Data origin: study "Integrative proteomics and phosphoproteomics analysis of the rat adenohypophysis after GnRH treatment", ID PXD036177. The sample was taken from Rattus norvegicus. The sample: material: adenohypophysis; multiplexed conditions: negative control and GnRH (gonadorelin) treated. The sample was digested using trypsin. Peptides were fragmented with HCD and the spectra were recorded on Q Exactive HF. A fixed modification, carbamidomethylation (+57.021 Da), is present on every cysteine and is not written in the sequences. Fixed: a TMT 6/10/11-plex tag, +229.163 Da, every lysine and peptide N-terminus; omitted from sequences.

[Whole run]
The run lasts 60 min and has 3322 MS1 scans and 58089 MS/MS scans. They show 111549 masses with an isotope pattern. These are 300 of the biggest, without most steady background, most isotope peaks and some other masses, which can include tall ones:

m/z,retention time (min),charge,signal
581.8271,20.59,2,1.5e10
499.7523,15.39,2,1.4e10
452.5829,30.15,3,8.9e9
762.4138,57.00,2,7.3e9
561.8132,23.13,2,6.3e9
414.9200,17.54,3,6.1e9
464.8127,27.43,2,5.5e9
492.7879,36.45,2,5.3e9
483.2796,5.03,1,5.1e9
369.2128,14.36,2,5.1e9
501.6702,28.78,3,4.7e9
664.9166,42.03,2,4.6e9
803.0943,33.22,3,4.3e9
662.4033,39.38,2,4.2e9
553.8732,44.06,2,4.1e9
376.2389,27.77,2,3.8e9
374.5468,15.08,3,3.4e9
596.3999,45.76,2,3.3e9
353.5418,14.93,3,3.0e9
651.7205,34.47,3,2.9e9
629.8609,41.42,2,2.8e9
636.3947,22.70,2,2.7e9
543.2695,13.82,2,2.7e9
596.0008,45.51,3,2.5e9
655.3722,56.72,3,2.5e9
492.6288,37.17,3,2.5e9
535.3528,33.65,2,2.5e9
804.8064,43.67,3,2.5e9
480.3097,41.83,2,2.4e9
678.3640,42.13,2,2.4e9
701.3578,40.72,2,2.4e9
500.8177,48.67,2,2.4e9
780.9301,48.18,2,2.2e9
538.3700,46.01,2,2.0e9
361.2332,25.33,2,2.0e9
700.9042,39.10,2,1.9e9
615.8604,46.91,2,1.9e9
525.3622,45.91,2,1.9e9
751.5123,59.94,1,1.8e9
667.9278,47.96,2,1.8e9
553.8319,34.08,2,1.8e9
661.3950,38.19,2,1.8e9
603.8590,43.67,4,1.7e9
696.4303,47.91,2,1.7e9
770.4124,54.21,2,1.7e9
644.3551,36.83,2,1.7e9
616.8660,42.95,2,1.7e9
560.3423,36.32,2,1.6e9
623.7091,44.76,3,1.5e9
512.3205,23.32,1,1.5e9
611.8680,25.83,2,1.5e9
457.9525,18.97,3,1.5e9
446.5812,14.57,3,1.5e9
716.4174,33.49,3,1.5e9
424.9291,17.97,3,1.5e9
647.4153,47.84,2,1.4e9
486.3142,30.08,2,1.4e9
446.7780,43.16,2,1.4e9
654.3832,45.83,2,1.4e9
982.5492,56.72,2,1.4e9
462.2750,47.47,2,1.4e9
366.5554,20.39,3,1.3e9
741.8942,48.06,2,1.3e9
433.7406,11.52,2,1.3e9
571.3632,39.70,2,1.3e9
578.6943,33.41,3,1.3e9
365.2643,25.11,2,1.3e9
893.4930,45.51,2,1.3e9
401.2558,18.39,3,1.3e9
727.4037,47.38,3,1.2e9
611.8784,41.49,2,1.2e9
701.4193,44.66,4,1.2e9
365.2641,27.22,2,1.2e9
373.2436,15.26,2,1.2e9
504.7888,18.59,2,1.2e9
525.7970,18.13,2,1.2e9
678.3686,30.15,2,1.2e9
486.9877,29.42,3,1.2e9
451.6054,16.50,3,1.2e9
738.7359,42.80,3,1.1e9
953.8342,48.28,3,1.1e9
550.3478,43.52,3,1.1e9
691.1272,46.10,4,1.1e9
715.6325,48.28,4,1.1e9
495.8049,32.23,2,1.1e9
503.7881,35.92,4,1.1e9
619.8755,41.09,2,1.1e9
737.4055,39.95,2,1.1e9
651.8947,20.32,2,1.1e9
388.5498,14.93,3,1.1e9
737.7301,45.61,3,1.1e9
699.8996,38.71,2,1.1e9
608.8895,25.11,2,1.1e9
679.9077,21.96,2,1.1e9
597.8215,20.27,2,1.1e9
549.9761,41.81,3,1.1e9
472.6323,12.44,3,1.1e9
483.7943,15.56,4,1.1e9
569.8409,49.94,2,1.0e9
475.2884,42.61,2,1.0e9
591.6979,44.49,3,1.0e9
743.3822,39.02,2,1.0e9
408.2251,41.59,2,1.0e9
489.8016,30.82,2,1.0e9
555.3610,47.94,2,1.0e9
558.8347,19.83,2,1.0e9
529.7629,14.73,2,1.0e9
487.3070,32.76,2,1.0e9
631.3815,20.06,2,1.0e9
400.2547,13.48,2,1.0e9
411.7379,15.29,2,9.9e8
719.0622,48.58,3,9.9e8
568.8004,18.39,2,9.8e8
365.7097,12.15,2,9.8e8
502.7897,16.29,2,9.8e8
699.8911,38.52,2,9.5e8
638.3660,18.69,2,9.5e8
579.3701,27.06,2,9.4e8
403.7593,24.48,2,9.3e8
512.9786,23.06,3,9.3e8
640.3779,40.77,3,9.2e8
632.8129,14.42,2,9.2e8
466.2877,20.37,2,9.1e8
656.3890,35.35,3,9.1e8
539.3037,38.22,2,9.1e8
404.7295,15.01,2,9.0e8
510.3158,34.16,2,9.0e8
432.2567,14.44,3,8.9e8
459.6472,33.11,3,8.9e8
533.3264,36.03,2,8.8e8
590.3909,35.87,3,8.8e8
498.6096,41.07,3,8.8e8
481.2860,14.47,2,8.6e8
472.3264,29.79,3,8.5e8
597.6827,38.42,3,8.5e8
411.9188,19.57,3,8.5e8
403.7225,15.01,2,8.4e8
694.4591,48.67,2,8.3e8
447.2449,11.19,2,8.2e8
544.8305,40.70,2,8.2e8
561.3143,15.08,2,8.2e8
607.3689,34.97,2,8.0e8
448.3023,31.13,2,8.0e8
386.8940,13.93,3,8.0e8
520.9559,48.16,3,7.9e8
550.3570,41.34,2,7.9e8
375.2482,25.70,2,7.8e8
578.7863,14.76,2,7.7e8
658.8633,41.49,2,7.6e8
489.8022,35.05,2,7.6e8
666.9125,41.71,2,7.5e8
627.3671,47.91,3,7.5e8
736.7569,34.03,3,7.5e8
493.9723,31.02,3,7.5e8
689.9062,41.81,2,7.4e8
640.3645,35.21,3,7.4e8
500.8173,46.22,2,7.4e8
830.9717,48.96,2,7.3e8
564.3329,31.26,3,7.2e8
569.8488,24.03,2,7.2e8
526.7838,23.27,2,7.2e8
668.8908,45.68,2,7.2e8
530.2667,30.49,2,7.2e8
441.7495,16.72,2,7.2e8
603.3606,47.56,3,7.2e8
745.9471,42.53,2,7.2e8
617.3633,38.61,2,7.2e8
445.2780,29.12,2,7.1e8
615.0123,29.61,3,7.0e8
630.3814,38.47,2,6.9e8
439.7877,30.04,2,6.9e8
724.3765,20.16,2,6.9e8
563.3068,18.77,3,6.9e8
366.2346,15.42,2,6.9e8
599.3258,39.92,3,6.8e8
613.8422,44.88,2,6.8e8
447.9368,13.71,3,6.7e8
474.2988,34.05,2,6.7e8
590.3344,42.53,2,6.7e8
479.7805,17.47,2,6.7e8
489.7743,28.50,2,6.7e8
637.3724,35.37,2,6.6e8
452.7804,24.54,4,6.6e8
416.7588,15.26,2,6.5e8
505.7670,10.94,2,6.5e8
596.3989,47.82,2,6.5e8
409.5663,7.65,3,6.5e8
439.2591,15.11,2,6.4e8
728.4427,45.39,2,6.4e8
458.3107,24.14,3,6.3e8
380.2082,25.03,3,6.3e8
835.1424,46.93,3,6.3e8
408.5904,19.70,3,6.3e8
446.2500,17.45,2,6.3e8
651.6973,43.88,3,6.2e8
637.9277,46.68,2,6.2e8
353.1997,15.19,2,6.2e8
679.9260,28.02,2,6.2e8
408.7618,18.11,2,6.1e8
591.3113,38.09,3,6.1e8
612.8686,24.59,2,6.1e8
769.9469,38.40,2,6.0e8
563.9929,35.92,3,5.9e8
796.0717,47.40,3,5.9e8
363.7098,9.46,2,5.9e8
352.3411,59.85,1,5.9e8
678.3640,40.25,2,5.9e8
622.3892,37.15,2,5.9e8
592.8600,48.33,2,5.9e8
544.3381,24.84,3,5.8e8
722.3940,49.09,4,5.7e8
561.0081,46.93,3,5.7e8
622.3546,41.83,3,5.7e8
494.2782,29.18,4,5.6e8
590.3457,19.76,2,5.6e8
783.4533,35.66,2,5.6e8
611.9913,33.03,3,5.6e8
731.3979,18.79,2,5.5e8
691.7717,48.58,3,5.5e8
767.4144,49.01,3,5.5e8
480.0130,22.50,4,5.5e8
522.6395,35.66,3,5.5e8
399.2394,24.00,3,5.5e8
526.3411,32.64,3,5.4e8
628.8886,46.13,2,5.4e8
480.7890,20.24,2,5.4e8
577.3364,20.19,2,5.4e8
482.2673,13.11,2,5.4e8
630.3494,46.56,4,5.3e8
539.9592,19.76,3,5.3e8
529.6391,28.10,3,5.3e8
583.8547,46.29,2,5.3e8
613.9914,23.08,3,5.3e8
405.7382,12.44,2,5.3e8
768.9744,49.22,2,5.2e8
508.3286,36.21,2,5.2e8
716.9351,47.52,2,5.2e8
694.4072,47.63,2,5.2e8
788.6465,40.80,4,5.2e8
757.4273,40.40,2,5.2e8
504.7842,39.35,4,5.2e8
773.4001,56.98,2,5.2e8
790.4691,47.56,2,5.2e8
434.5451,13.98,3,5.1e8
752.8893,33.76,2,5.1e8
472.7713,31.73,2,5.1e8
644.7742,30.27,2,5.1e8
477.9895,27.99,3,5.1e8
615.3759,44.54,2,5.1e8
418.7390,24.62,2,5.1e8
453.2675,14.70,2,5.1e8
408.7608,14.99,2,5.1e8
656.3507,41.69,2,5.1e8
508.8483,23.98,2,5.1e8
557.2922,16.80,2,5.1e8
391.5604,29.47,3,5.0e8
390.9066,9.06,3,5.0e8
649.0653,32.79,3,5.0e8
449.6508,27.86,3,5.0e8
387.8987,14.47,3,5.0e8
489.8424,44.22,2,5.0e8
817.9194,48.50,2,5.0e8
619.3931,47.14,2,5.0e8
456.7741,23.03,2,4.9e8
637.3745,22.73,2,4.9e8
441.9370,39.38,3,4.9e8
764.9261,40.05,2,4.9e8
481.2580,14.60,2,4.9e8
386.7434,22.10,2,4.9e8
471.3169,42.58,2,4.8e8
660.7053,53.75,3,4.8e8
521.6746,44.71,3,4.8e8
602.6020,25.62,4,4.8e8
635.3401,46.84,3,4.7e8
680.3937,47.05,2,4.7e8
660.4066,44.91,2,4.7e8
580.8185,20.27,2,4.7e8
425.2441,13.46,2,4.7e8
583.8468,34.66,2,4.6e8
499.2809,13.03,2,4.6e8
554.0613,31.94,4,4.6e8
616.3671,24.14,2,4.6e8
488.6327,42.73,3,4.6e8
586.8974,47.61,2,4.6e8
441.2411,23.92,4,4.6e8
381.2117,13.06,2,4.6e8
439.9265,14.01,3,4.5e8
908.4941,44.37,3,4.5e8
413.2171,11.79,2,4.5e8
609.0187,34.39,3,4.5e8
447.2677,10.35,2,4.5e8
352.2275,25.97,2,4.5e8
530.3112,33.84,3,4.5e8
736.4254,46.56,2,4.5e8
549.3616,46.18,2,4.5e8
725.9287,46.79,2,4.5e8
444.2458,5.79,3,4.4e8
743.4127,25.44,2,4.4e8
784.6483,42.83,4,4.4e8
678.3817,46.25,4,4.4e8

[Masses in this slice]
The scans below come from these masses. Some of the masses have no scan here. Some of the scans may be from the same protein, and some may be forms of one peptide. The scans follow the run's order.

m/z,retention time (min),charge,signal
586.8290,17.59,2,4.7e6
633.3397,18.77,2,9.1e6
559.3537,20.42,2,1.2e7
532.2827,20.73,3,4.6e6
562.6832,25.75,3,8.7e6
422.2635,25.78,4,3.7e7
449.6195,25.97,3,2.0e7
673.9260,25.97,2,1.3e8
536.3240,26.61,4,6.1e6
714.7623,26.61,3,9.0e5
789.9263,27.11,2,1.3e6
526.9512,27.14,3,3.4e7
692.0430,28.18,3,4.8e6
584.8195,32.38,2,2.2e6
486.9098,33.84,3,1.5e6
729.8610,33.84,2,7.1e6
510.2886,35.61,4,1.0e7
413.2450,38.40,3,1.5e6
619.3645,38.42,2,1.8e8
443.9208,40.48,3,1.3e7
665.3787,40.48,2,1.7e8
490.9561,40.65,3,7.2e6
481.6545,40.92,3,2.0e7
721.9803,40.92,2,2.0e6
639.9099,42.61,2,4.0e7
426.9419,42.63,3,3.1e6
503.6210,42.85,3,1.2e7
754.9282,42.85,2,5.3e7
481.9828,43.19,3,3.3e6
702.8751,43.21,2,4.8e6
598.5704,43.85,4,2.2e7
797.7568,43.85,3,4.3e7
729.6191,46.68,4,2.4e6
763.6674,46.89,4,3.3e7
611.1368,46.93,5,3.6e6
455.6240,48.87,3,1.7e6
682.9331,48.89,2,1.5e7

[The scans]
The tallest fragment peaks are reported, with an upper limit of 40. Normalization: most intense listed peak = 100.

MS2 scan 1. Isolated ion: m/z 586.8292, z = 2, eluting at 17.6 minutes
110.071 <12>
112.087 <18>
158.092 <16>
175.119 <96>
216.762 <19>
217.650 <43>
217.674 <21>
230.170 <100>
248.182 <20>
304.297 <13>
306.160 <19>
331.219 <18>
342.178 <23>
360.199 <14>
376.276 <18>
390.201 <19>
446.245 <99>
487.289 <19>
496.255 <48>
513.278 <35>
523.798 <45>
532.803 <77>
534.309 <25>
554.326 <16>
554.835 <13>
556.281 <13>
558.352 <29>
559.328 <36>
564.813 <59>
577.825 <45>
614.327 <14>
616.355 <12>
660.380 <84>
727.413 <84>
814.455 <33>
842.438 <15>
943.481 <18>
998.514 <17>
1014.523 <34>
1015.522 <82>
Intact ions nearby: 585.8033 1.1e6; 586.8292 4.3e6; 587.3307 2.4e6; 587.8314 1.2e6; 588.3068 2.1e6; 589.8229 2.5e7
Assigned peaks:
y1: 175.119
y5: 513.278
y6: 614.327
y7: 727.413
y8: 842.438
b1: 331.219
b2: 446.245
b3: 559.328
b4: 660.380
b6: 814.455
y1-17: 158.092
y3-17: 342.178
y5-17: 496.255
precursor-18^2: 577.825
immonium R-17: 112.087
intact tag: 230.170
What it could be:
#1 TDITPGPSR (99%)

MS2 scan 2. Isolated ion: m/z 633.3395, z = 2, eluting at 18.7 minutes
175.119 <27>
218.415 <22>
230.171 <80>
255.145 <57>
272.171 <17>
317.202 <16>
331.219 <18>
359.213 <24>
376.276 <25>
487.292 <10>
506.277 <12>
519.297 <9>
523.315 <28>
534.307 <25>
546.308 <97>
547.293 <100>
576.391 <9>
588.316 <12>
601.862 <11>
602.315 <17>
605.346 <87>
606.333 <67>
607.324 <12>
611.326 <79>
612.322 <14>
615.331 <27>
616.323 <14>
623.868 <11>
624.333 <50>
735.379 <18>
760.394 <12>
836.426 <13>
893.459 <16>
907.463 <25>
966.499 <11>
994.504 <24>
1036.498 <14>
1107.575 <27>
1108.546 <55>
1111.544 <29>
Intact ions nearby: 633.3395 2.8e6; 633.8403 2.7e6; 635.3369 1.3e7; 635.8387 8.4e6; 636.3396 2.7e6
Assigned peaks:
y1: 175.119
y2: 272.171
y7: 760.394
y8: 907.463
b1: 359.213
b2: 506.277
b3: 607.324
b4: 735.379
b5: 836.426
b6: 893.459
b7: 994.504
y2-17: 255.145
a1: 331.219
precursor-18^2: 624.333
intact tag: 230.171
What it could be:
#1 EFTQTGTPR (99%)

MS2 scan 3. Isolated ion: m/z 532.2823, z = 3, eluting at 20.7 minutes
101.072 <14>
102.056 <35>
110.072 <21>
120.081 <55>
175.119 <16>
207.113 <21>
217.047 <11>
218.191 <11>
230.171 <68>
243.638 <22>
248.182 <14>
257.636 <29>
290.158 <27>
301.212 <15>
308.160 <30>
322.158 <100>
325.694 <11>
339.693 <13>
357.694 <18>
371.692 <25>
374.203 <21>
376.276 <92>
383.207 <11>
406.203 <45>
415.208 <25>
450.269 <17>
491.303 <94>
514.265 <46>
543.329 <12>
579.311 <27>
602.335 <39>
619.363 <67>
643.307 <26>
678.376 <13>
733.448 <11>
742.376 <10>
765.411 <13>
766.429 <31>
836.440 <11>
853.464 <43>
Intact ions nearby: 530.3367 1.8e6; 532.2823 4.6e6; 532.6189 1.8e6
Assigned peaks:
y1: 376.276
y2: 491.303
y3: 619.363
y4: 766.429
y5: 853.464
b2: 514.265
b2^2: 257.636
b3: 643.307
b3^2: 322.158
b4: 742.376
b4^2: 371.692
b5^2: 415.208
y3-17: 602.335
y5-17: 836.440
b2-64: 450.269
b3-64: 579.311
b4-64: 678.376
b5-64: 765.411
b5-18^2: 406.203
immonium Q: 101.072
immonium E: 102.056
immonium H: 110.072
immonium F: 120.081
intact tag: 230.171
What it could be:
#1 M(ox)HEVSFQDK (99%)

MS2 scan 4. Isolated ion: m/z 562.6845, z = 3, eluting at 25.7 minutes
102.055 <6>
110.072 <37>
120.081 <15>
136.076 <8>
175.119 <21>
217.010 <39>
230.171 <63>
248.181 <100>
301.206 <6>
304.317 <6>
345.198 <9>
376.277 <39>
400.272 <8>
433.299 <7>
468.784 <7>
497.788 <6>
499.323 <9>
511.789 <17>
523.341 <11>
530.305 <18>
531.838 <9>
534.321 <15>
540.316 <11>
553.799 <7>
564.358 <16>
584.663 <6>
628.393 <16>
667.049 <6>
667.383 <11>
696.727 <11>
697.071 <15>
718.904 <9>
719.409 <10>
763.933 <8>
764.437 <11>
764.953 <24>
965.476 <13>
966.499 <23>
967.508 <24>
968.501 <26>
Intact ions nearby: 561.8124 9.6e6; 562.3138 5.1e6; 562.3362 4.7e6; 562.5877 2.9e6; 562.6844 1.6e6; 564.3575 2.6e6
Assigned peaks:
y1: 376.277
y2: 523.341
b1: 345.198
b4^2: 468.784
immonium H: 110.072
immonium F: 120.081
intact tag: 230.171
What it could be:
#1 DKPHNIFK (99%)

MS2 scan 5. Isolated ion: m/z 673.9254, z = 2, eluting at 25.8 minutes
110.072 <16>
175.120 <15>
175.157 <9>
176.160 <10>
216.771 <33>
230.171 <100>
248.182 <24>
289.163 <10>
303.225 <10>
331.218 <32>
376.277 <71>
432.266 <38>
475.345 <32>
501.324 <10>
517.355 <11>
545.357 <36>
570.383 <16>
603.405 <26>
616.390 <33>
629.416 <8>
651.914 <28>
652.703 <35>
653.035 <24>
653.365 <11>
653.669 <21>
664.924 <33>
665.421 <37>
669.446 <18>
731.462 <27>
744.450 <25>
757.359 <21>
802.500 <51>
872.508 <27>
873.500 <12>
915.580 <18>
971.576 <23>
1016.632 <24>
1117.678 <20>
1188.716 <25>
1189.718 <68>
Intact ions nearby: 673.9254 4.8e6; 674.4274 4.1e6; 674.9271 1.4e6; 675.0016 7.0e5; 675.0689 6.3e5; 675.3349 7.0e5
Assigned peaks:
y1: 376.277
y2: 475.345
y3: 603.405
y4: 731.462
y5: 802.500
y6: 915.580
y7: 1016.632
b1: 331.218
b2: 432.266
b3: 545.357
b4: 616.390
b5: 744.450
b6: 872.508
b7: 971.576
a1: 303.225
a3: 517.355
precursor-18^2: 664.924
intact tag: 230.171
precursor-18^2 isotope: 665.421
What it could be:
#1 TTIAQQVK (99%)

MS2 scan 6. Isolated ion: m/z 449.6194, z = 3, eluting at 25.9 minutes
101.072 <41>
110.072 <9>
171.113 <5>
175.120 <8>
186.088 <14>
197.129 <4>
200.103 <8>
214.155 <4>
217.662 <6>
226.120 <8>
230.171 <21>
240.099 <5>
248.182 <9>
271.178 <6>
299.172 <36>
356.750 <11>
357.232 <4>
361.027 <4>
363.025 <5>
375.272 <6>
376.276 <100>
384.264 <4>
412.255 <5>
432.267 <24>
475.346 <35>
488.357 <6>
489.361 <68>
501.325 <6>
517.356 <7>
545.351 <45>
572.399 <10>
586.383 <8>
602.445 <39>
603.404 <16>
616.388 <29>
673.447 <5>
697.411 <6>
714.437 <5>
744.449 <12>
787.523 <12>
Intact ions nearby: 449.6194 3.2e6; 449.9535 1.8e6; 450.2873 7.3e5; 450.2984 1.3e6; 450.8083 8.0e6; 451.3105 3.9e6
Same neutral mass as scan 5, in a different charge state and at about the same time. Recurring here: scan 5's b2, b3, b4, b5, y1, y2 and y3.
Assigned peaks:
y1: 376.276
y2: 475.346
y3: 603.404
b2: 432.267
b3: 545.351
b4: 616.388
b5: 744.449
y3-17: 586.383
y4-17: 714.437
a3: 517.356
int(AQ): 200.103
immonium Q: 101.072
intact tag: 230.171
What it could be:
#1 TTIAQQVK (99%)

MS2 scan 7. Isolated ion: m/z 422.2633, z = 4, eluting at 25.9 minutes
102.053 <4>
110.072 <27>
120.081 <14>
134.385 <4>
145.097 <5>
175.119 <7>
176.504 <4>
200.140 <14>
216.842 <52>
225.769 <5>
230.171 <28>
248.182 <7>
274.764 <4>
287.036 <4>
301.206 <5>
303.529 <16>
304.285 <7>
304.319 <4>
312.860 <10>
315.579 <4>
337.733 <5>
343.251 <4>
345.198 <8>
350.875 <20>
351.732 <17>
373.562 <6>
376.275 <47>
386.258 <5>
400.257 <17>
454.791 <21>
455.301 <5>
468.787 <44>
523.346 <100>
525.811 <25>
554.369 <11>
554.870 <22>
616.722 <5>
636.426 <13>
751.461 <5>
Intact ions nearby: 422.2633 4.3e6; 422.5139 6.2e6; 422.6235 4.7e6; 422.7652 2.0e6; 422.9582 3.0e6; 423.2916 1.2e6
Same neutral mass as scan 4, in a different charge state and at about the same time. Shared peaks include scan 4's b1, b4^2, y1 and y2.
Assigned peaks:
y1: 376.275
y2: 523.346
y3: 636.426
b1: 345.198
b2^2: 351.732
b3^2: 400.257
b4^2: 468.787
b4^3: 312.860
b5^2: 525.811
b5^3: 350.875
immonium H: 110.072
immonium F: 120.081
intact tag: 230.171
What it could be:
#1 DKPHNIFK (99%)

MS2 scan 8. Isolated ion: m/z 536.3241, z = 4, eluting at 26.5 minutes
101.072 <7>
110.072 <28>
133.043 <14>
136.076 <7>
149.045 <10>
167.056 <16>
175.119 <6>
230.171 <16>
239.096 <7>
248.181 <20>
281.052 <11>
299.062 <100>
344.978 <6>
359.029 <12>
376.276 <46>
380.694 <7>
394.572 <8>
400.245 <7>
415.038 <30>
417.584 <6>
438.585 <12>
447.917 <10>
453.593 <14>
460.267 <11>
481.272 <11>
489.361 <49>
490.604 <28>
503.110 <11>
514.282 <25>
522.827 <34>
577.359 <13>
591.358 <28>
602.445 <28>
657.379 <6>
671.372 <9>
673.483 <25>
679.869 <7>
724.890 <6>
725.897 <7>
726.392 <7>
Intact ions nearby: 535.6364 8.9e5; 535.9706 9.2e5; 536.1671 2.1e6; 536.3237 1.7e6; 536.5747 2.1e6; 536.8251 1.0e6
Assigned peaks:
y1: 376.276
y2: 489.361
y3: 602.445
y4: 673.483
y10^3: 481.272
b5^2: 522.827
b6^2: 591.358
b6^3: 394.572
b7^2: 671.372
b7^3: 447.917
b8^3: 490.604
b9^3: 514.282
b8-18^2: 726.392
immonium Q: 101.072
immonium H: 110.072
immonium C(cam): 133.043
intact tag: 230.171
What it could be:
#1 KNITEHCQALIK (99%)

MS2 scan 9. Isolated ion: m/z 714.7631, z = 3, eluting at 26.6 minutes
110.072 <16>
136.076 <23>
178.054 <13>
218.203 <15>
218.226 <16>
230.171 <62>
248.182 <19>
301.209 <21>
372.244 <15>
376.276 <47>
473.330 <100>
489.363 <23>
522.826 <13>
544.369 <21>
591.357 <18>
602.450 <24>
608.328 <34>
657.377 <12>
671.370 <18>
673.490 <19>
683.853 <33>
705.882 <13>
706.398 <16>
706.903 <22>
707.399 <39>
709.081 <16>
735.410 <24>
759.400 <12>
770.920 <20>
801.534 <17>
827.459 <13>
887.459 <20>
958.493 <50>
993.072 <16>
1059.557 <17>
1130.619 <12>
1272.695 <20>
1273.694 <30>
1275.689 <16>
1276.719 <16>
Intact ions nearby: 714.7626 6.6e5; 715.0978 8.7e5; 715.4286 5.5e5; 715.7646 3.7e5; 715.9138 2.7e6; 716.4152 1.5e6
Same neutral mass as scan 8, in a different charge state and at about the same time. Shared peaks include that scan's b5^2, b6^2, b7^2, y1, y2, y3 and y4.
Assigned peaks:
y1: 376.276
y2: 489.363
y3: 602.450
y4: 673.490
y5: 801.534
b5^2: 522.826
b6^2: 591.357
b7^2: 671.370
b8^2: 735.410
b9^2: 770.920
b10^2: 827.459
precursor-17^3: 709.081
immonium H: 110.072
intact tag: 230.171
What it could be:
#1 KNITEHCQALIK (99%)

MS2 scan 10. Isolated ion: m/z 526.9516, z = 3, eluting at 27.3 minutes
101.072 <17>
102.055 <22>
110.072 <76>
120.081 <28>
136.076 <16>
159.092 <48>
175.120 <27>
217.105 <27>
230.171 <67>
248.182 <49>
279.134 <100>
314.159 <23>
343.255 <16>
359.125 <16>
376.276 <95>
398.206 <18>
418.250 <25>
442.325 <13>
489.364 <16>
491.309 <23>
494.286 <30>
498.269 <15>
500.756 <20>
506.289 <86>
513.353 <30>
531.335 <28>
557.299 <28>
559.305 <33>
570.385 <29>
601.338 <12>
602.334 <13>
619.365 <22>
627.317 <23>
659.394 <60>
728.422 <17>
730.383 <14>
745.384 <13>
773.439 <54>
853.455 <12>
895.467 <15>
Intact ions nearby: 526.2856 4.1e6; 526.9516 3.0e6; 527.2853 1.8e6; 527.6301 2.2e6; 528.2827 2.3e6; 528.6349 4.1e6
Compared with scan 3, this peptide measures about 15.99 Da lighter. The peaks in common include scan 3's y1, y2, y3 and y5. Shifted by that mass, divided by the ion's charge: that scan's b2 to 498.269, b3 to 627.317, b3^2 to 314.159.
Assigned peaks:
y1: 376.276
y2: 491.309
y3: 619.365
y5: 853.455
b2: 498.269
b3: 627.317
b3^2: 314.159
y3-17: 602.334
b5-18^2: 398.206
immonium Q: 101.072
immonium E: 102.055
immonium H: 110.072
immonium F: 120.081
intact tag: 230.171
What it could be:
#1 MHEVSFQDK (99%)

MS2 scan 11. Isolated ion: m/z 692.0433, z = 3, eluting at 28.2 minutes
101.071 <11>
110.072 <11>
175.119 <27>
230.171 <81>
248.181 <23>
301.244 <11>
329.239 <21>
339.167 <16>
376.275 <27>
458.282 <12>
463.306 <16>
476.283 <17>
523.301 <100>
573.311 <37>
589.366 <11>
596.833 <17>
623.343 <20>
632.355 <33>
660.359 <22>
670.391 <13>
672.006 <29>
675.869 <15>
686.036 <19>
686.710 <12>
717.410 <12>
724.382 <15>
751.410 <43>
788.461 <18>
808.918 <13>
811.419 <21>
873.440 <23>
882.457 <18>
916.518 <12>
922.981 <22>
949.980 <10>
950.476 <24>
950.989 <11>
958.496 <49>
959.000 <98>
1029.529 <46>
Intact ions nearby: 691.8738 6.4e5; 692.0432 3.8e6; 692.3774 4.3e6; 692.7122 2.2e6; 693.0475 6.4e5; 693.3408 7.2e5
Assigned peaks:
y1: 376.275
y2: 463.306
y3: 623.343
y4: 724.382
y5: 811.419
y6: 882.457
y7: 1029.529
y9^2: 751.410
y10^2: 808.918
y11^2: 873.440
b1: 329.239
b2: 458.282
b3: 573.311
b5^2: 523.301
b6^2: 596.833
b7^2: 632.355
b8^2: 675.869
a1: 301.244
precursor-18^3: 686.036
intact tag: 230.171
What it could be:
#1 VEDKDFASTCSK (99%)

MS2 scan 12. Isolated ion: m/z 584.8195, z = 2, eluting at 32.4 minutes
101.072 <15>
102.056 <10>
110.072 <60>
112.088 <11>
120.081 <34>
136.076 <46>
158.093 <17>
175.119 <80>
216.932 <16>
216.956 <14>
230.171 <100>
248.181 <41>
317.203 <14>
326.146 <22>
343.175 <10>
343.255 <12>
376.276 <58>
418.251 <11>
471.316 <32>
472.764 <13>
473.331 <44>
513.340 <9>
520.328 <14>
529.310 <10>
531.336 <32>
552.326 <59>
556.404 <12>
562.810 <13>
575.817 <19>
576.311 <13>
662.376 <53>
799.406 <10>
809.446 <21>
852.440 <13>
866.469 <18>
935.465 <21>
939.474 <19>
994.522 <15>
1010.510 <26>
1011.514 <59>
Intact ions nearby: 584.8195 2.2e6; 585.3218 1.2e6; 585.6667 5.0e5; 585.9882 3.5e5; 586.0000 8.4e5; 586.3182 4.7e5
Assigned peaks:
y1: 175.119
y7: 852.440
b1: 317.203
b2: 418.251
b3: 531.336
b4: 662.376
b5: 809.446
b6: 866.469
b7: 994.522
y1-17: 158.093
y3-17: 343.175
precursor-18^2: 575.817
precursor-17^2: 576.311
immonium Q: 101.072
immonium R-17: 112.088
immonium F: 120.081
intact tag: 230.171
What it could be:
#1 STLMFGQR (90%)

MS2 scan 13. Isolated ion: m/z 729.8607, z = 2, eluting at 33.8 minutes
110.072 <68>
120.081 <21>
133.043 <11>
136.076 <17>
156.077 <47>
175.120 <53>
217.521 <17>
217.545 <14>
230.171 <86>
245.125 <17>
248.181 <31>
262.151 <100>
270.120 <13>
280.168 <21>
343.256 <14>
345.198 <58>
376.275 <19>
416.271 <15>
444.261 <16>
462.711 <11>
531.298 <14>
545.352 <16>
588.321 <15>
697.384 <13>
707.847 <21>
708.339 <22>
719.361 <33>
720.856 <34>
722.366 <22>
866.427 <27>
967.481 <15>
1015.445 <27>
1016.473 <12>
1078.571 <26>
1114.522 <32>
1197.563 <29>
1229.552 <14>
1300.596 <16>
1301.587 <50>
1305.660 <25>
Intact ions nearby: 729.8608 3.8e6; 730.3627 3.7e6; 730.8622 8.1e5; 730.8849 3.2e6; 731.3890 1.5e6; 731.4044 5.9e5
Assigned peaks:
y1: 175.120
y2: 262.151
y9: 1015.445
y10: 1114.522
b1: 345.198
b3: 531.298
b4: 588.321
b5: 719.361
b6: 866.427
b7: 967.481
b9: 1197.563
y2-17: 245.125
a2: 416.271
precursor-18^2: 720.856
immonium F: 120.081
intact tag: 230.171
What it could be:
#1 DVSGMFTTESR (99%)

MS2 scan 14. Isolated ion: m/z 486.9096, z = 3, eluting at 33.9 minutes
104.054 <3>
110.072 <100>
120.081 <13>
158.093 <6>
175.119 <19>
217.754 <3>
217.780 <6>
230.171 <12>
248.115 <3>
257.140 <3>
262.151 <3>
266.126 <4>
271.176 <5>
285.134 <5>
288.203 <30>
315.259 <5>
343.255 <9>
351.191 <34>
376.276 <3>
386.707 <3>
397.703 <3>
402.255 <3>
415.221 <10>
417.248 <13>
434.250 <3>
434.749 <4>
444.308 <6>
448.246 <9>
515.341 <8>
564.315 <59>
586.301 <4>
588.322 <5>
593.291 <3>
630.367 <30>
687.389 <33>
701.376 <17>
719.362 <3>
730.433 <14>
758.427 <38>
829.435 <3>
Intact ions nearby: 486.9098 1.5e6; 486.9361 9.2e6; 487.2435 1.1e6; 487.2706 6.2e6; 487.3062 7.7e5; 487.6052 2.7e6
The same neutral mass as scan 13, at another charge and at about the same time. Shared peaks include scan 13's b4, b5, y1 and y2.
Assigned peaks:
y1: 175.119
y2: 262.151
y5: 593.291
b4: 588.322
b5: 719.362
y1-17: 158.093
immonium M: 104.054
immonium F: 120.081
intact tag: 230.171
What it could be:
#1 DVSGMFTTESR (90%)
Another precursor seems to contribute: ITADGAHFELR, charge 3, m/z 486.94; its peaks: y2 288.203, y3 417.248, b3 515.341, y4 564.315, b4 630.367, b5 687.389, y5 701.376, b6 758.427, y7 829.435

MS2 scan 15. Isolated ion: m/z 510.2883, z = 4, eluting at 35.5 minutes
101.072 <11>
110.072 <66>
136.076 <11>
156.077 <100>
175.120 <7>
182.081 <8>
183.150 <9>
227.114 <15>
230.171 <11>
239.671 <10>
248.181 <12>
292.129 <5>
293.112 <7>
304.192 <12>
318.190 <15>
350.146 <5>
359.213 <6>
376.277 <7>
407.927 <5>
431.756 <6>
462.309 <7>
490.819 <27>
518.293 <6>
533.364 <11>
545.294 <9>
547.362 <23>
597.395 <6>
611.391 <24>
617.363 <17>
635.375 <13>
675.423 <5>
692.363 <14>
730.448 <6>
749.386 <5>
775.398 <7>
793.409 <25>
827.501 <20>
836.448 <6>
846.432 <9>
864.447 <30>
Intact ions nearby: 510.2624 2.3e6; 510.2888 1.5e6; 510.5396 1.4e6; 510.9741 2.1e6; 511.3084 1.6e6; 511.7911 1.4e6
Assigned peaks:
y1: 175.120
y4: 518.293
y6: 775.398
b4: 793.409
immonium Q: 101.072
immonium Y: 136.076
intact tag: 230.171
What it could be:
#1 RDYEKIQEELTR (45%)
#2 something else (55%)

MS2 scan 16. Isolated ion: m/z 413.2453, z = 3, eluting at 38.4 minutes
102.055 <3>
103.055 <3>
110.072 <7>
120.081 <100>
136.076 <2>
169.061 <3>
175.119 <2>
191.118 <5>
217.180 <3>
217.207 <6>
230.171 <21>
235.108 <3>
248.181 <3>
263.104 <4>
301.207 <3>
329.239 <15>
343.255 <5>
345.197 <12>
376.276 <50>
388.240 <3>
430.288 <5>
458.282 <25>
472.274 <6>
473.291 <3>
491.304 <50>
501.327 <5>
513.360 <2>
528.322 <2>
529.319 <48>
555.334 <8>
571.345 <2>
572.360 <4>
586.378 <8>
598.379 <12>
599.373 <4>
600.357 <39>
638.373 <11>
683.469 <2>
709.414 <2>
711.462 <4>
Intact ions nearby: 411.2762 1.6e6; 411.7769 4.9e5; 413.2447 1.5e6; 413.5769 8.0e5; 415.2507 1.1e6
Assigned peaks:
y1: 376.276
y2: 491.304
y3: 638.373
y4: 709.414
b1: 345.197
b2: 458.282
b3: 529.319
b4: 600.357
y2-18: 473.291
a2: 430.288
a3: 501.327
a4: 572.360
int(FD-28): 235.108
int(FD): 263.104
immonium F: 120.081
intact tag: 230.171
What it could be:
#1 DLAAFDK (99%)

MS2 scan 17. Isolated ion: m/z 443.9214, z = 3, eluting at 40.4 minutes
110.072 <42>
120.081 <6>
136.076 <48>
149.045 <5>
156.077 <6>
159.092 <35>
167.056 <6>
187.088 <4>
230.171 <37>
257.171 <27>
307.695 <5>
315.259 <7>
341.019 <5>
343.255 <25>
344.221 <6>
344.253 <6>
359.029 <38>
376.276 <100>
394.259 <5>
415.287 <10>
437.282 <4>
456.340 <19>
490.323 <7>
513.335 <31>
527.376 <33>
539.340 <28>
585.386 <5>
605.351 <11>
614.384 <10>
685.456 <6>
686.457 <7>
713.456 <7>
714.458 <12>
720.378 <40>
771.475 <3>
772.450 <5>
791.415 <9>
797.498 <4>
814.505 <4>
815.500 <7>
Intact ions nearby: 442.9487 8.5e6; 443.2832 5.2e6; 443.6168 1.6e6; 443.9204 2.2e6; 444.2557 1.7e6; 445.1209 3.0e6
Assigned peaks:
y1: 376.276
y2: 539.340
b1: 343.255
b2: 490.323
b3: 605.351
b4: 720.378
b5: 791.415
a1: 315.259
immonium F: 120.081
immonium Y: 136.076
intact tag: 230.171
What it could be:
#1 IFDDAYK (99%)

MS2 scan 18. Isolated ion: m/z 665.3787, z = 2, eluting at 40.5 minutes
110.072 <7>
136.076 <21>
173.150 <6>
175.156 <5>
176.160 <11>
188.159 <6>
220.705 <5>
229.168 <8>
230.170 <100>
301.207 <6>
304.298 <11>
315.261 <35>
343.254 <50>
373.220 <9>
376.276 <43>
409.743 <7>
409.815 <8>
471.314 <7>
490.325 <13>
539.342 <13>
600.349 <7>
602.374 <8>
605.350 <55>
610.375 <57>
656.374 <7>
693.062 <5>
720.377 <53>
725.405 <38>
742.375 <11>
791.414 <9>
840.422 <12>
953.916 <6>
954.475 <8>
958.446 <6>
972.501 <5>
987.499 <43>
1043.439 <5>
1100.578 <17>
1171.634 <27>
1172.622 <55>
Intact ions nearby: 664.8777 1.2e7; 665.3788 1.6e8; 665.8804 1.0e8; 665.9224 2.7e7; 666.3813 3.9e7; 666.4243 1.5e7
The same neutral mass as scan 17, in a different charge state and at about the same time. The peaks in common include scan 17's b1, b2, b3, b4, b5, y1 and y2.
Assigned peaks:
y1: 376.276
y2: 539.342
y3: 610.375
y4: 725.405
y6: 987.499
b1: 343.254
b2: 490.325
b3: 605.350
b4: 720.377
b5: 791.414
b6: 954.475
a1: 315.261
precursor-18^2: 656.374
immonium Y: 136.076
intact tag: 230.170
What it could be:
#1 IFDDAYK (99%)

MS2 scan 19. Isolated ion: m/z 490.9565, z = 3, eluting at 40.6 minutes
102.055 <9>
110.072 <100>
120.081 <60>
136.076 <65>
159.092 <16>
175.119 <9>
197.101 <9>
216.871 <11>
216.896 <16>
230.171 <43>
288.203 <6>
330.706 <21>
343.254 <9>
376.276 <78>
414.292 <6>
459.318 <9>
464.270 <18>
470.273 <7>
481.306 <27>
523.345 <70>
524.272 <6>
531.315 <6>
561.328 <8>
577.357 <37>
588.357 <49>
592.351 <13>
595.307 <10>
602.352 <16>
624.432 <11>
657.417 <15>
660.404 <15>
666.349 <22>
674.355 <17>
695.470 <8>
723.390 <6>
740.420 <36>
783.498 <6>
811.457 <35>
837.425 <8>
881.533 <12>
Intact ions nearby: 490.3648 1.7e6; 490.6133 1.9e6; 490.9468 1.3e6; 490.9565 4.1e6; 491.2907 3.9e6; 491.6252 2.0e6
Assigned peaks:
y1: 376.276
y2: 523.345
y3: 660.404
y3^2: 330.706
b2: 464.270
b3: 577.357
b4: 740.420
b5: 811.457
immonium H: 110.072
immonium F: 120.081
immonium Y: 136.076
intact tag: 230.171
What it could be:
#1 SFLYAHFK (99%)

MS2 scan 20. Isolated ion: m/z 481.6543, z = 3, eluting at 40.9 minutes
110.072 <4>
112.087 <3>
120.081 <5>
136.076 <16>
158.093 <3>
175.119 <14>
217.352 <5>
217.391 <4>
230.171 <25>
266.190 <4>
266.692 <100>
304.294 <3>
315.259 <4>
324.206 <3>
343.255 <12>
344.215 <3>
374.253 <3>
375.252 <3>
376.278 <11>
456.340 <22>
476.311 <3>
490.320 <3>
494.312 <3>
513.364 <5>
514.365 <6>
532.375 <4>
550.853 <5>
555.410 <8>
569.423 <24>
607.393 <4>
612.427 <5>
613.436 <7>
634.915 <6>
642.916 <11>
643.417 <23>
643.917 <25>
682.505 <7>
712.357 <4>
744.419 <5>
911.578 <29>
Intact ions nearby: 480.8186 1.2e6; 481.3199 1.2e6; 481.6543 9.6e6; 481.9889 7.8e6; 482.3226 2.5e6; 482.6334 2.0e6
Assigned peaks:
y1: 175.119
y2: 532.375
y2^2: 266.692
y3^2: 324.206
y6^2: 494.312
y7^2: 550.853
b1: 343.255
b2: 456.340
b3: 569.423
b4: 682.505
b6: 911.578
b7^2: 634.915
y1-17: 158.093
y2-18: 514.365
y4-17: 744.419
a1: 315.259
immonium R-17: 112.087
intact tag: 230.171
What it could be:
#1 LLLLNDKR (99%)

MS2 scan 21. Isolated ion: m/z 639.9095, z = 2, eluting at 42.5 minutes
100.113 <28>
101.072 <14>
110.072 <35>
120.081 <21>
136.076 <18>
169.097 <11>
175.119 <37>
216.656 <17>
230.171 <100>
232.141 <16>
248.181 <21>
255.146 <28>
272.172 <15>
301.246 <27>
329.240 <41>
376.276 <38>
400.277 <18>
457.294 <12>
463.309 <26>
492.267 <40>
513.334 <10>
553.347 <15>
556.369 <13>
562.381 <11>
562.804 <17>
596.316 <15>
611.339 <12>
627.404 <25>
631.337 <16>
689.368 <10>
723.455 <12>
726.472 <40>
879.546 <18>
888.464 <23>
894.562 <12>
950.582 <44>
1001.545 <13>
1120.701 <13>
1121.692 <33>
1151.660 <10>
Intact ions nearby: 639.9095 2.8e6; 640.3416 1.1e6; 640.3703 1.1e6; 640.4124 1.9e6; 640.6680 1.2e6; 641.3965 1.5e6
Assigned peaks:
y1: 175.119
y2: 272.172
y5: 553.347
y7: 723.455
y9: 879.546
y10: 950.582
b1: 329.240
b2: 400.277
b3: 457.294
b4: 556.369
b5: 627.404
b6: 726.472
b8: 894.562
y2-17: 255.146
a1: 301.246
intact tag: 230.171
What it could be:
#1 VAGVAVPALPR (99%)

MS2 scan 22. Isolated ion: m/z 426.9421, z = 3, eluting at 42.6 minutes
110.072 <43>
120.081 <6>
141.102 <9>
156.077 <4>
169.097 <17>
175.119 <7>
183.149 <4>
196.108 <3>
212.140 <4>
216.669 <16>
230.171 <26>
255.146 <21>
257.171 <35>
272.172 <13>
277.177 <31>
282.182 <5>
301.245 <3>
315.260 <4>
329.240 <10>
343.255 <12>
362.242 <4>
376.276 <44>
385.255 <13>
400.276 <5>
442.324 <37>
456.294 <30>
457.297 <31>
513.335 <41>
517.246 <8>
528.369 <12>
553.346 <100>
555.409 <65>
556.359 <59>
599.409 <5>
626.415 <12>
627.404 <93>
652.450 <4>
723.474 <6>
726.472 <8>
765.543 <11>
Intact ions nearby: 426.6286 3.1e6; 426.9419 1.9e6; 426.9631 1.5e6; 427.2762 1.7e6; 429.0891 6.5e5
The same neutral mass as scan 21, in a different charge state and at about the same time. The peaks in common include that scan's b1, b2, b3, b5, b6, y1, y2 and y5.
Assigned peaks:
y1: 175.119
y2: 272.172
y3: 385.255
y4: 456.294
y5: 553.346
y5^2: 277.177
b1: 329.240
b2: 400.276
b3: 457.297
b5: 627.404
b6: 726.472
y2-17: 255.146
a1: 301.245
a5: 599.409
int(PA-28): 141.102
int(PA): 169.097
int(PAL): 282.182
intact tag: 230.171
What it could be:
#1 VAGVAVPALPR (99%)
Another precursor seems to contribute: VLLPLHK, charge 3, m/z 426.63; its peaks: y1 376.276, b2 442.324, y2 513.335, b3 555.409, y3 626.415, y4 723.474, b5 765.543

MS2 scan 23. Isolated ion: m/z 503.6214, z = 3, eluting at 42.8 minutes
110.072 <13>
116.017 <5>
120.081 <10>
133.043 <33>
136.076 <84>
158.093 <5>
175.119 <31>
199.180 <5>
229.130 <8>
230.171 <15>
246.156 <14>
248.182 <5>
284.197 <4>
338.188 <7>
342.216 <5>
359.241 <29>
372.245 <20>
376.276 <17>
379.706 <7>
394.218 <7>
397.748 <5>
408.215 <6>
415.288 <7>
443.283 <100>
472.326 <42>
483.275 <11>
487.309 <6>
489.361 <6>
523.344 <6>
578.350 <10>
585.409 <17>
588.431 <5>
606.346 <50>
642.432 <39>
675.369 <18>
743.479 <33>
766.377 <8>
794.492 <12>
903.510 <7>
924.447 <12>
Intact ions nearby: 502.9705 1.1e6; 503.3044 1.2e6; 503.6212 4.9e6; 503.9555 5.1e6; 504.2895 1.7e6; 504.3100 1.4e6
Assigned peaks:
y1: 175.119
y2: 246.156
y3: 359.241
y4: 472.326
y5: 585.409
y6: 642.432
y7: 743.479
y8: 903.510
b2: 372.245
b3: 443.283
b4: 606.346
b5: 766.377
b7: 924.447
y1-17: 158.093
y2-17: 229.130
y3-17: 342.216
a3: 415.288
a4: 578.350
int(GLL): 284.197
immonium C(cam): 133.043
immonium Y: 136.076
intact tag: 230.171
What it could be:
#1 AAAYCTGLLLAR (99%)

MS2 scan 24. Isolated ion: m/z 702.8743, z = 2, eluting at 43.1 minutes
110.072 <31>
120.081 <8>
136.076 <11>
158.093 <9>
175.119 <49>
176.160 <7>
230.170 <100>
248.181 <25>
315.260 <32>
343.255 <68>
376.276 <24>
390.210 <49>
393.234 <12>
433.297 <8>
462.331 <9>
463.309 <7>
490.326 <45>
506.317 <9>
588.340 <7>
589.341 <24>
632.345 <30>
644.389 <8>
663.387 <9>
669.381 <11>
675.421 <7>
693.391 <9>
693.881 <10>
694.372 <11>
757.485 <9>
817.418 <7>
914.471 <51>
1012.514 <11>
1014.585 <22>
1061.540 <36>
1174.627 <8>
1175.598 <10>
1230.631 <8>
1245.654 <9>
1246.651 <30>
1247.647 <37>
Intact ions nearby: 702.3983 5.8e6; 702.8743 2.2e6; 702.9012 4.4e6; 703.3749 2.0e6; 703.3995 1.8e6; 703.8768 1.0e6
Assigned peaks:
y1: 175.119
y8: 1012.514
b1: 393.234
b2: 506.317
b3: 669.381
b8: 1230.631
y1-17: 158.093
immonium Y: 136.076
intact tag: 230.170
What it could be:
#1 YLYLSTMER (99%)
Another precursor seems to contribute: IFPGLAADQSR, charge 2, m/z 702.40; its peaks: y3 390.210, b2 490.326, b5 757.485, y8 817.418, y9 914.471, b8 1014.585, y10 1061.540

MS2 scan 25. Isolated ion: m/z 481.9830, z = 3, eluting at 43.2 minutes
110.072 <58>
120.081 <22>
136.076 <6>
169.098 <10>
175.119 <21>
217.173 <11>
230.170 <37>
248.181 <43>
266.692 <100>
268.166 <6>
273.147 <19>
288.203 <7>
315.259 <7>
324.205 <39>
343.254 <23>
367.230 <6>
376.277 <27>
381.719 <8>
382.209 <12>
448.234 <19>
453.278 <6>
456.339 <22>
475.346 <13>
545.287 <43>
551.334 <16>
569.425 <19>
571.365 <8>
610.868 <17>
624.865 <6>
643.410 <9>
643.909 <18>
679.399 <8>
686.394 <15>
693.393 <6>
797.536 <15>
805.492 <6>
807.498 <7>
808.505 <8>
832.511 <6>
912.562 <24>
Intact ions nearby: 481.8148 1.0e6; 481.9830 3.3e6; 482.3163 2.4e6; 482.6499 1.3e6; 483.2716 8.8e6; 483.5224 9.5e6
Compared with scan 20, this peptide measures about 0.99 Da heavier. Recurring here: that scan's b1, b2, b3, y1, y2^2 and y3^2. Shifted by that mass: that scan's b6 to 912.562.
Assigned peaks:
y1: 175.119
y2^2: 266.692
y3^2: 324.205
y4^2: 381.719
b1: 343.254
b2: 456.339
b3: 569.425
b5: 797.536
b6: 912.562
a1: 315.259
intact tag: 230.170
What it could be:
#1 LLLLN(deam)DKR (99%)

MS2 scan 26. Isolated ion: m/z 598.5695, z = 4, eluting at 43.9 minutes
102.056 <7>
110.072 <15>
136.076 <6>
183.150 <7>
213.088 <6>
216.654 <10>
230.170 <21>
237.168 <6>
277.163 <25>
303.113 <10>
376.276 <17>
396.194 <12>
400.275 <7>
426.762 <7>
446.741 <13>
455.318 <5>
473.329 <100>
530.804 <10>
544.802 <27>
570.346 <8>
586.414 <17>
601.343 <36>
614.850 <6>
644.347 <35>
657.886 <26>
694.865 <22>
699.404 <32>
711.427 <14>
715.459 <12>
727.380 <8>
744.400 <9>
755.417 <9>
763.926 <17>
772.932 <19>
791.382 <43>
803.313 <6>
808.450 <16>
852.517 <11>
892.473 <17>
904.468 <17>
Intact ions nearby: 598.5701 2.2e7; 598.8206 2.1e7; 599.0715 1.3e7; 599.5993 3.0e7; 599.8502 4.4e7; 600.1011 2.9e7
Assigned peaks:
y1: 376.276
y2: 473.329
y2^2: 237.168
y3: 586.414
y4: 715.459
y5: 852.517
y5^2: 426.762
y9^2: 614.850
y10^2: 694.865
y11^2: 744.400
b4: 644.347
b5: 791.382
b6: 904.468
y2-18: 455.318
b5-64: 727.380
int(CAA): 303.113
immonium E: 102.056
immonium H: 110.072
immonium Y: 136.076
intact tag: 230.170
What it could be:
#1 IEGDM(ox)IVCAAYAHELPK (99%)

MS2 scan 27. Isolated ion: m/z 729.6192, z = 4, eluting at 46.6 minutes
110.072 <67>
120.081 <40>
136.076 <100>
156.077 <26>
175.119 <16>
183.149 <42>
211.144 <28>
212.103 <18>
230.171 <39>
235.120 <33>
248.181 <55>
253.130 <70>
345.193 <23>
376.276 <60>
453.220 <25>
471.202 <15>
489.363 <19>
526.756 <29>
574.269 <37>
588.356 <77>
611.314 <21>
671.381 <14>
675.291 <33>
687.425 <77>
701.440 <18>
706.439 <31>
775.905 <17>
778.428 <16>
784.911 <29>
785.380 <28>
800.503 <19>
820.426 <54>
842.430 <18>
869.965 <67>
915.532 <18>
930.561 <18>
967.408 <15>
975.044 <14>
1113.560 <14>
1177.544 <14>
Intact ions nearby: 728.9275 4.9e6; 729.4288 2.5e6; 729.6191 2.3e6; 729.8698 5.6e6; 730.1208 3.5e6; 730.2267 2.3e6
Assigned peaks:
y1: 156.077
y2: 253.130
y4: 471.202
y6: 675.291
y8: 967.408
y10: 1177.544
b4: 588.356
b5: 687.425
b6: 800.503
b7: 915.532
b14^2: 784.911
b15^2: 820.426
b16^2: 869.965
b18^2: 975.044
y2-18: 235.120
b14-18^2: 775.905
int(PI-28): 183.149
int(PI): 211.144
immonium H: 110.072
immonium F: 120.081
immonium Y: 136.076
intact tag: 230.171
What it could be:
#1 TTGVVLDSGDGVTHAVPIYEGFAM(ox)PH (90%)

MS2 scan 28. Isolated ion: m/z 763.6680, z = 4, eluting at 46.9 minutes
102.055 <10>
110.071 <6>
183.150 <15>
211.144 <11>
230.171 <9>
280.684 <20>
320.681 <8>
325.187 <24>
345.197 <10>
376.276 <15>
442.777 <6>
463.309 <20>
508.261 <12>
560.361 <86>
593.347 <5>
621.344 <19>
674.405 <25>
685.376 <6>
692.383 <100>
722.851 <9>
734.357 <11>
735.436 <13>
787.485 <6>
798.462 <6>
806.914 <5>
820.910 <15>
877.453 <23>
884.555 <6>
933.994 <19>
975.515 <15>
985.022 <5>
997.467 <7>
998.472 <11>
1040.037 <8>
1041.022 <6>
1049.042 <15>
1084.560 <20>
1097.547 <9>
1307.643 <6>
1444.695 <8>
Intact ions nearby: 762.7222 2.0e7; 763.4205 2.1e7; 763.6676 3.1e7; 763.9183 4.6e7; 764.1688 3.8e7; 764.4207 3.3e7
Assigned peaks:
y1: 376.276
y2: 463.309
y3: 560.361
y3^2: 280.684
y4: 674.405
y5: 787.485
y6^2: 442.777
b1: 345.197
b9: 1307.643
b10: 1444.695
b10^2: 722.851
b12^2: 820.910
b13^2: 877.453
b14^2: 933.994
b16^2: 1049.042
b17^2: 1084.560
b15-18^2: 975.515
b16-18^2: 1040.037
int(PL-28): 183.150
int(PL): 211.144
int(PLN): 325.187
immonium E: 102.055
immonium H: 110.071
intact tag: 230.171
What it could be:
#1 DQLQTFSEEHPVLLTEAPLNPSK (99%)

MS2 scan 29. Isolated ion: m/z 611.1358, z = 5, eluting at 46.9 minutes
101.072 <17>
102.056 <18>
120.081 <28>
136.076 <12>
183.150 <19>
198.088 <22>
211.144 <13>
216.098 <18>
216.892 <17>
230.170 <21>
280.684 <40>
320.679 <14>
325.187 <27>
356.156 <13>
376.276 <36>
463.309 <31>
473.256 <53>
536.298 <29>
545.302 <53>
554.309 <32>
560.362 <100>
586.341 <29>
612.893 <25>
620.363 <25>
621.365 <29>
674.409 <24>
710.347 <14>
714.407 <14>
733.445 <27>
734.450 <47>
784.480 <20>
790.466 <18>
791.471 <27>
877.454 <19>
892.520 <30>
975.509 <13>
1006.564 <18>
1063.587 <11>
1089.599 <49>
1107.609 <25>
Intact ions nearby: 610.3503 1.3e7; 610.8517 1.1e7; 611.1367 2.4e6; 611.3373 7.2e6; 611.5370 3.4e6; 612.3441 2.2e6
Same neutral mass as scan 28, at another charge and at about the same time. Recurring here: scan 28's b13^2, y1, y2, y3, y3^2 and y4.
Assigned peaks:
y1: 376.276
y2: 463.309
y3: 560.362
y3^2: 280.684
y4: 674.409
b2: 473.256
b3: 586.341
b13^2: 877.454
b15-18^2: 975.509
int(PLN): 325.187
immonium Q: 101.072
immonium E: 102.056
immonium F: 120.081
intact tag: 230.170
What it could be:
#1 DQLQTFSEEHPVLLTEAPLNPSK (90%)

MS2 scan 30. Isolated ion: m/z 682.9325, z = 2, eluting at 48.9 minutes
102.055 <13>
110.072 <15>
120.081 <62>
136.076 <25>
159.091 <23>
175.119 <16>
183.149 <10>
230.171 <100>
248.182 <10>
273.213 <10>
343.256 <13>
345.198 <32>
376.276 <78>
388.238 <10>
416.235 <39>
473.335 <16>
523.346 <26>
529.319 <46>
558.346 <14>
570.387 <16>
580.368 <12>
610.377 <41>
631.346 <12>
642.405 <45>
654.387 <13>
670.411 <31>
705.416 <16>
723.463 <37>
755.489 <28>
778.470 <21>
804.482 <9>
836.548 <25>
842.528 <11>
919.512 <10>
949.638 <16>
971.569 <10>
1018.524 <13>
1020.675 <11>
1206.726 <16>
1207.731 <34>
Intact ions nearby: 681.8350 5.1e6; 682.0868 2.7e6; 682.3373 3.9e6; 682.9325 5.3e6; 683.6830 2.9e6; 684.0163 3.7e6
Assigned peaks:
y1: 376.276
y2: 523.346
y3: 610.377
y4: 723.463
y5: 836.548
y6: 949.638
y7: 1020.675
b1: 345.198
b2: 416.235
b3: 529.319
b4: 642.405
b5: 755.489
b6: 842.528
b7-18: 971.569
a2: 388.238
immonium F: 120.081
intact tag: 230.171
What it could be:
#1 DALLLSFK (99%)

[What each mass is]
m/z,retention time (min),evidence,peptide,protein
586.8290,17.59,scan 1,TDITPGPSR,Bmal1
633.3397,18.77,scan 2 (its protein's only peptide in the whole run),EFTQTGTPR,Arhgap8 (rests on one peptide)
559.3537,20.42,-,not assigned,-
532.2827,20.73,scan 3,M(ox)HEVSFQDK,Kif5c
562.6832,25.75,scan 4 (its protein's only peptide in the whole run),DKPHNIFK,Dnajb1 (rests on one peptide)
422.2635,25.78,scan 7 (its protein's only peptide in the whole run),DKPHNIFK,Dnajb1 (rests on one peptide)
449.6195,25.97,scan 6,TTIAQQVK,Nsf
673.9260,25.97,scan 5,TTIAQQVK,Nsf
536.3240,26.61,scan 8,KNITEHCQALIK,Recql
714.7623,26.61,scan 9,KNITEHCQALIK,Recql
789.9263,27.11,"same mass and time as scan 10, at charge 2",MHEVSFQDK,Kif5c
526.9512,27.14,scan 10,MHEVSFQDK,Kif5c
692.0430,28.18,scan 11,VEDKDFASTCSK,Bmal1
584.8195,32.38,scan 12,STLMFGQR,Kif5c (or a close relative)
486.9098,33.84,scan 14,DVSGMFTTESR,Cleavage and polyadenylation specificity factor subunit 1 (A6HSB1)
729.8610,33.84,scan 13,DVSGMFTTESR,Cleavage and polyadenylation specificity factor subunit 1 (A6HSB1)
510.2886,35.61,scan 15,RDYEKIQEELTR (only a guess),"Kif5c, if the peptide is right"
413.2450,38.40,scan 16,DLAAFDK,Lta4h
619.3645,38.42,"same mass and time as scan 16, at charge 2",DLAAFDK,Lta4h
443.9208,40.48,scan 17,IFDDAYK,Nsf
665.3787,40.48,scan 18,IFDDAYK,Nsf
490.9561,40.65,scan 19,SFLYAHFK,Lta4h
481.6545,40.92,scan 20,LLLLNDKR,Kif5c
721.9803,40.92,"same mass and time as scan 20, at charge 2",LLLLNDKR,Kif5c
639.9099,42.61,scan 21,VAGVAVPALPR,Recql
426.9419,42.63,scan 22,VAGVAVPALPR,Recql
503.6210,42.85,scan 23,AAAYCTGLLLAR,Rpl5
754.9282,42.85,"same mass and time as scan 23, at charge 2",AAAYCTGLLLAR,Rpl5
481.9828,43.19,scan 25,LLLLN(deam)DKR,Kif5c
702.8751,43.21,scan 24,YLYLSTMER,Cleavage and polyadenylation specificity factor subunit 1 (A6HSB1)
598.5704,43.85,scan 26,IEGDM(ox)IVCAAYAHELPK,Rpl5
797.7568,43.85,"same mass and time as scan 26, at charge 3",IEGDM(ox)IVCAAYAHELPK,Rpl5
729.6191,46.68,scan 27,TTGVVLDSGDGVTHAVPIYEGFAM(ox)PH,Actr1a
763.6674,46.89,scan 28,DQLQTFSEEHPVLLTEAPLNPSK,a variant or close relative of Actr1a
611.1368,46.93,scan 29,DQLQTFSEEHPVLLTEAPLNPSK,a variant or close relative of Actr1a
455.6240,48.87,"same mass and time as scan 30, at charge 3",DALLLSFK,Cleavage and polyadenylation specificity factor subunit 1 (A6HSB1)
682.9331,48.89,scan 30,DALLLSFK,Cleavage and polyadenylation specificity factor subunit 1 (A6HSB1)

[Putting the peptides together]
- Scans 1 and 11: 2 peptides of Basic helix-loop-helix ARNT-like protein 1 (Bmal1, Q9EPW1). These scans cover residues 230-238 and 260-271 of its 626 residues.
- Scans 3, 10, 12, 20 and 25: 3 peptides of Kinesin heavy chain isoform 5C (Kif5c, P56536). These scans cover residues 316-323, 676-684 and 769-776 of its 955 residues. 1 of the peptides could also come from a close relative. Scan 15 may belong here too.
- Scans 5, 6, 17 and 18: 2 peptides of Vesicle-fusing ATPase (Nsf, Q9QUL6). These scans cover residues 588-594 and 692-699 of its 744 residues.
- Scans 8, 9, 21 and 22: 2 peptides of ATP-dependent DNA helicase Q1 (Recql, Q6AYJ1). These scans cover residues 487-498 and 529-539 of its 621 residues.
- Scans 13, 14, 24 and 30: 3 peptides of Cleavage and polyadenylation specificity factor subunit 1 (Cpsf1_predicted, A6HSB1). These scans cover residues 92-99, 697-707 and 1350-1358 of its 1386 residues.
- Scans 16 and 19: 2 peptides of Leukotriene A-4 hydrolase (Lta4h, P30349). These scans cover residues 427-434 and 574-580 of its 611 residues.
- Scans 23 and 26: 2 peptides of Large ribosomal subunit protein uL18 (Rpl5, P09895). These scans cover residues 69-85 and 96-107 of its 297 residues.
- Scans 27, 28 and 29: 2 peptides of Alpha-centractin (Actr1a, P85515) or of its close relatives.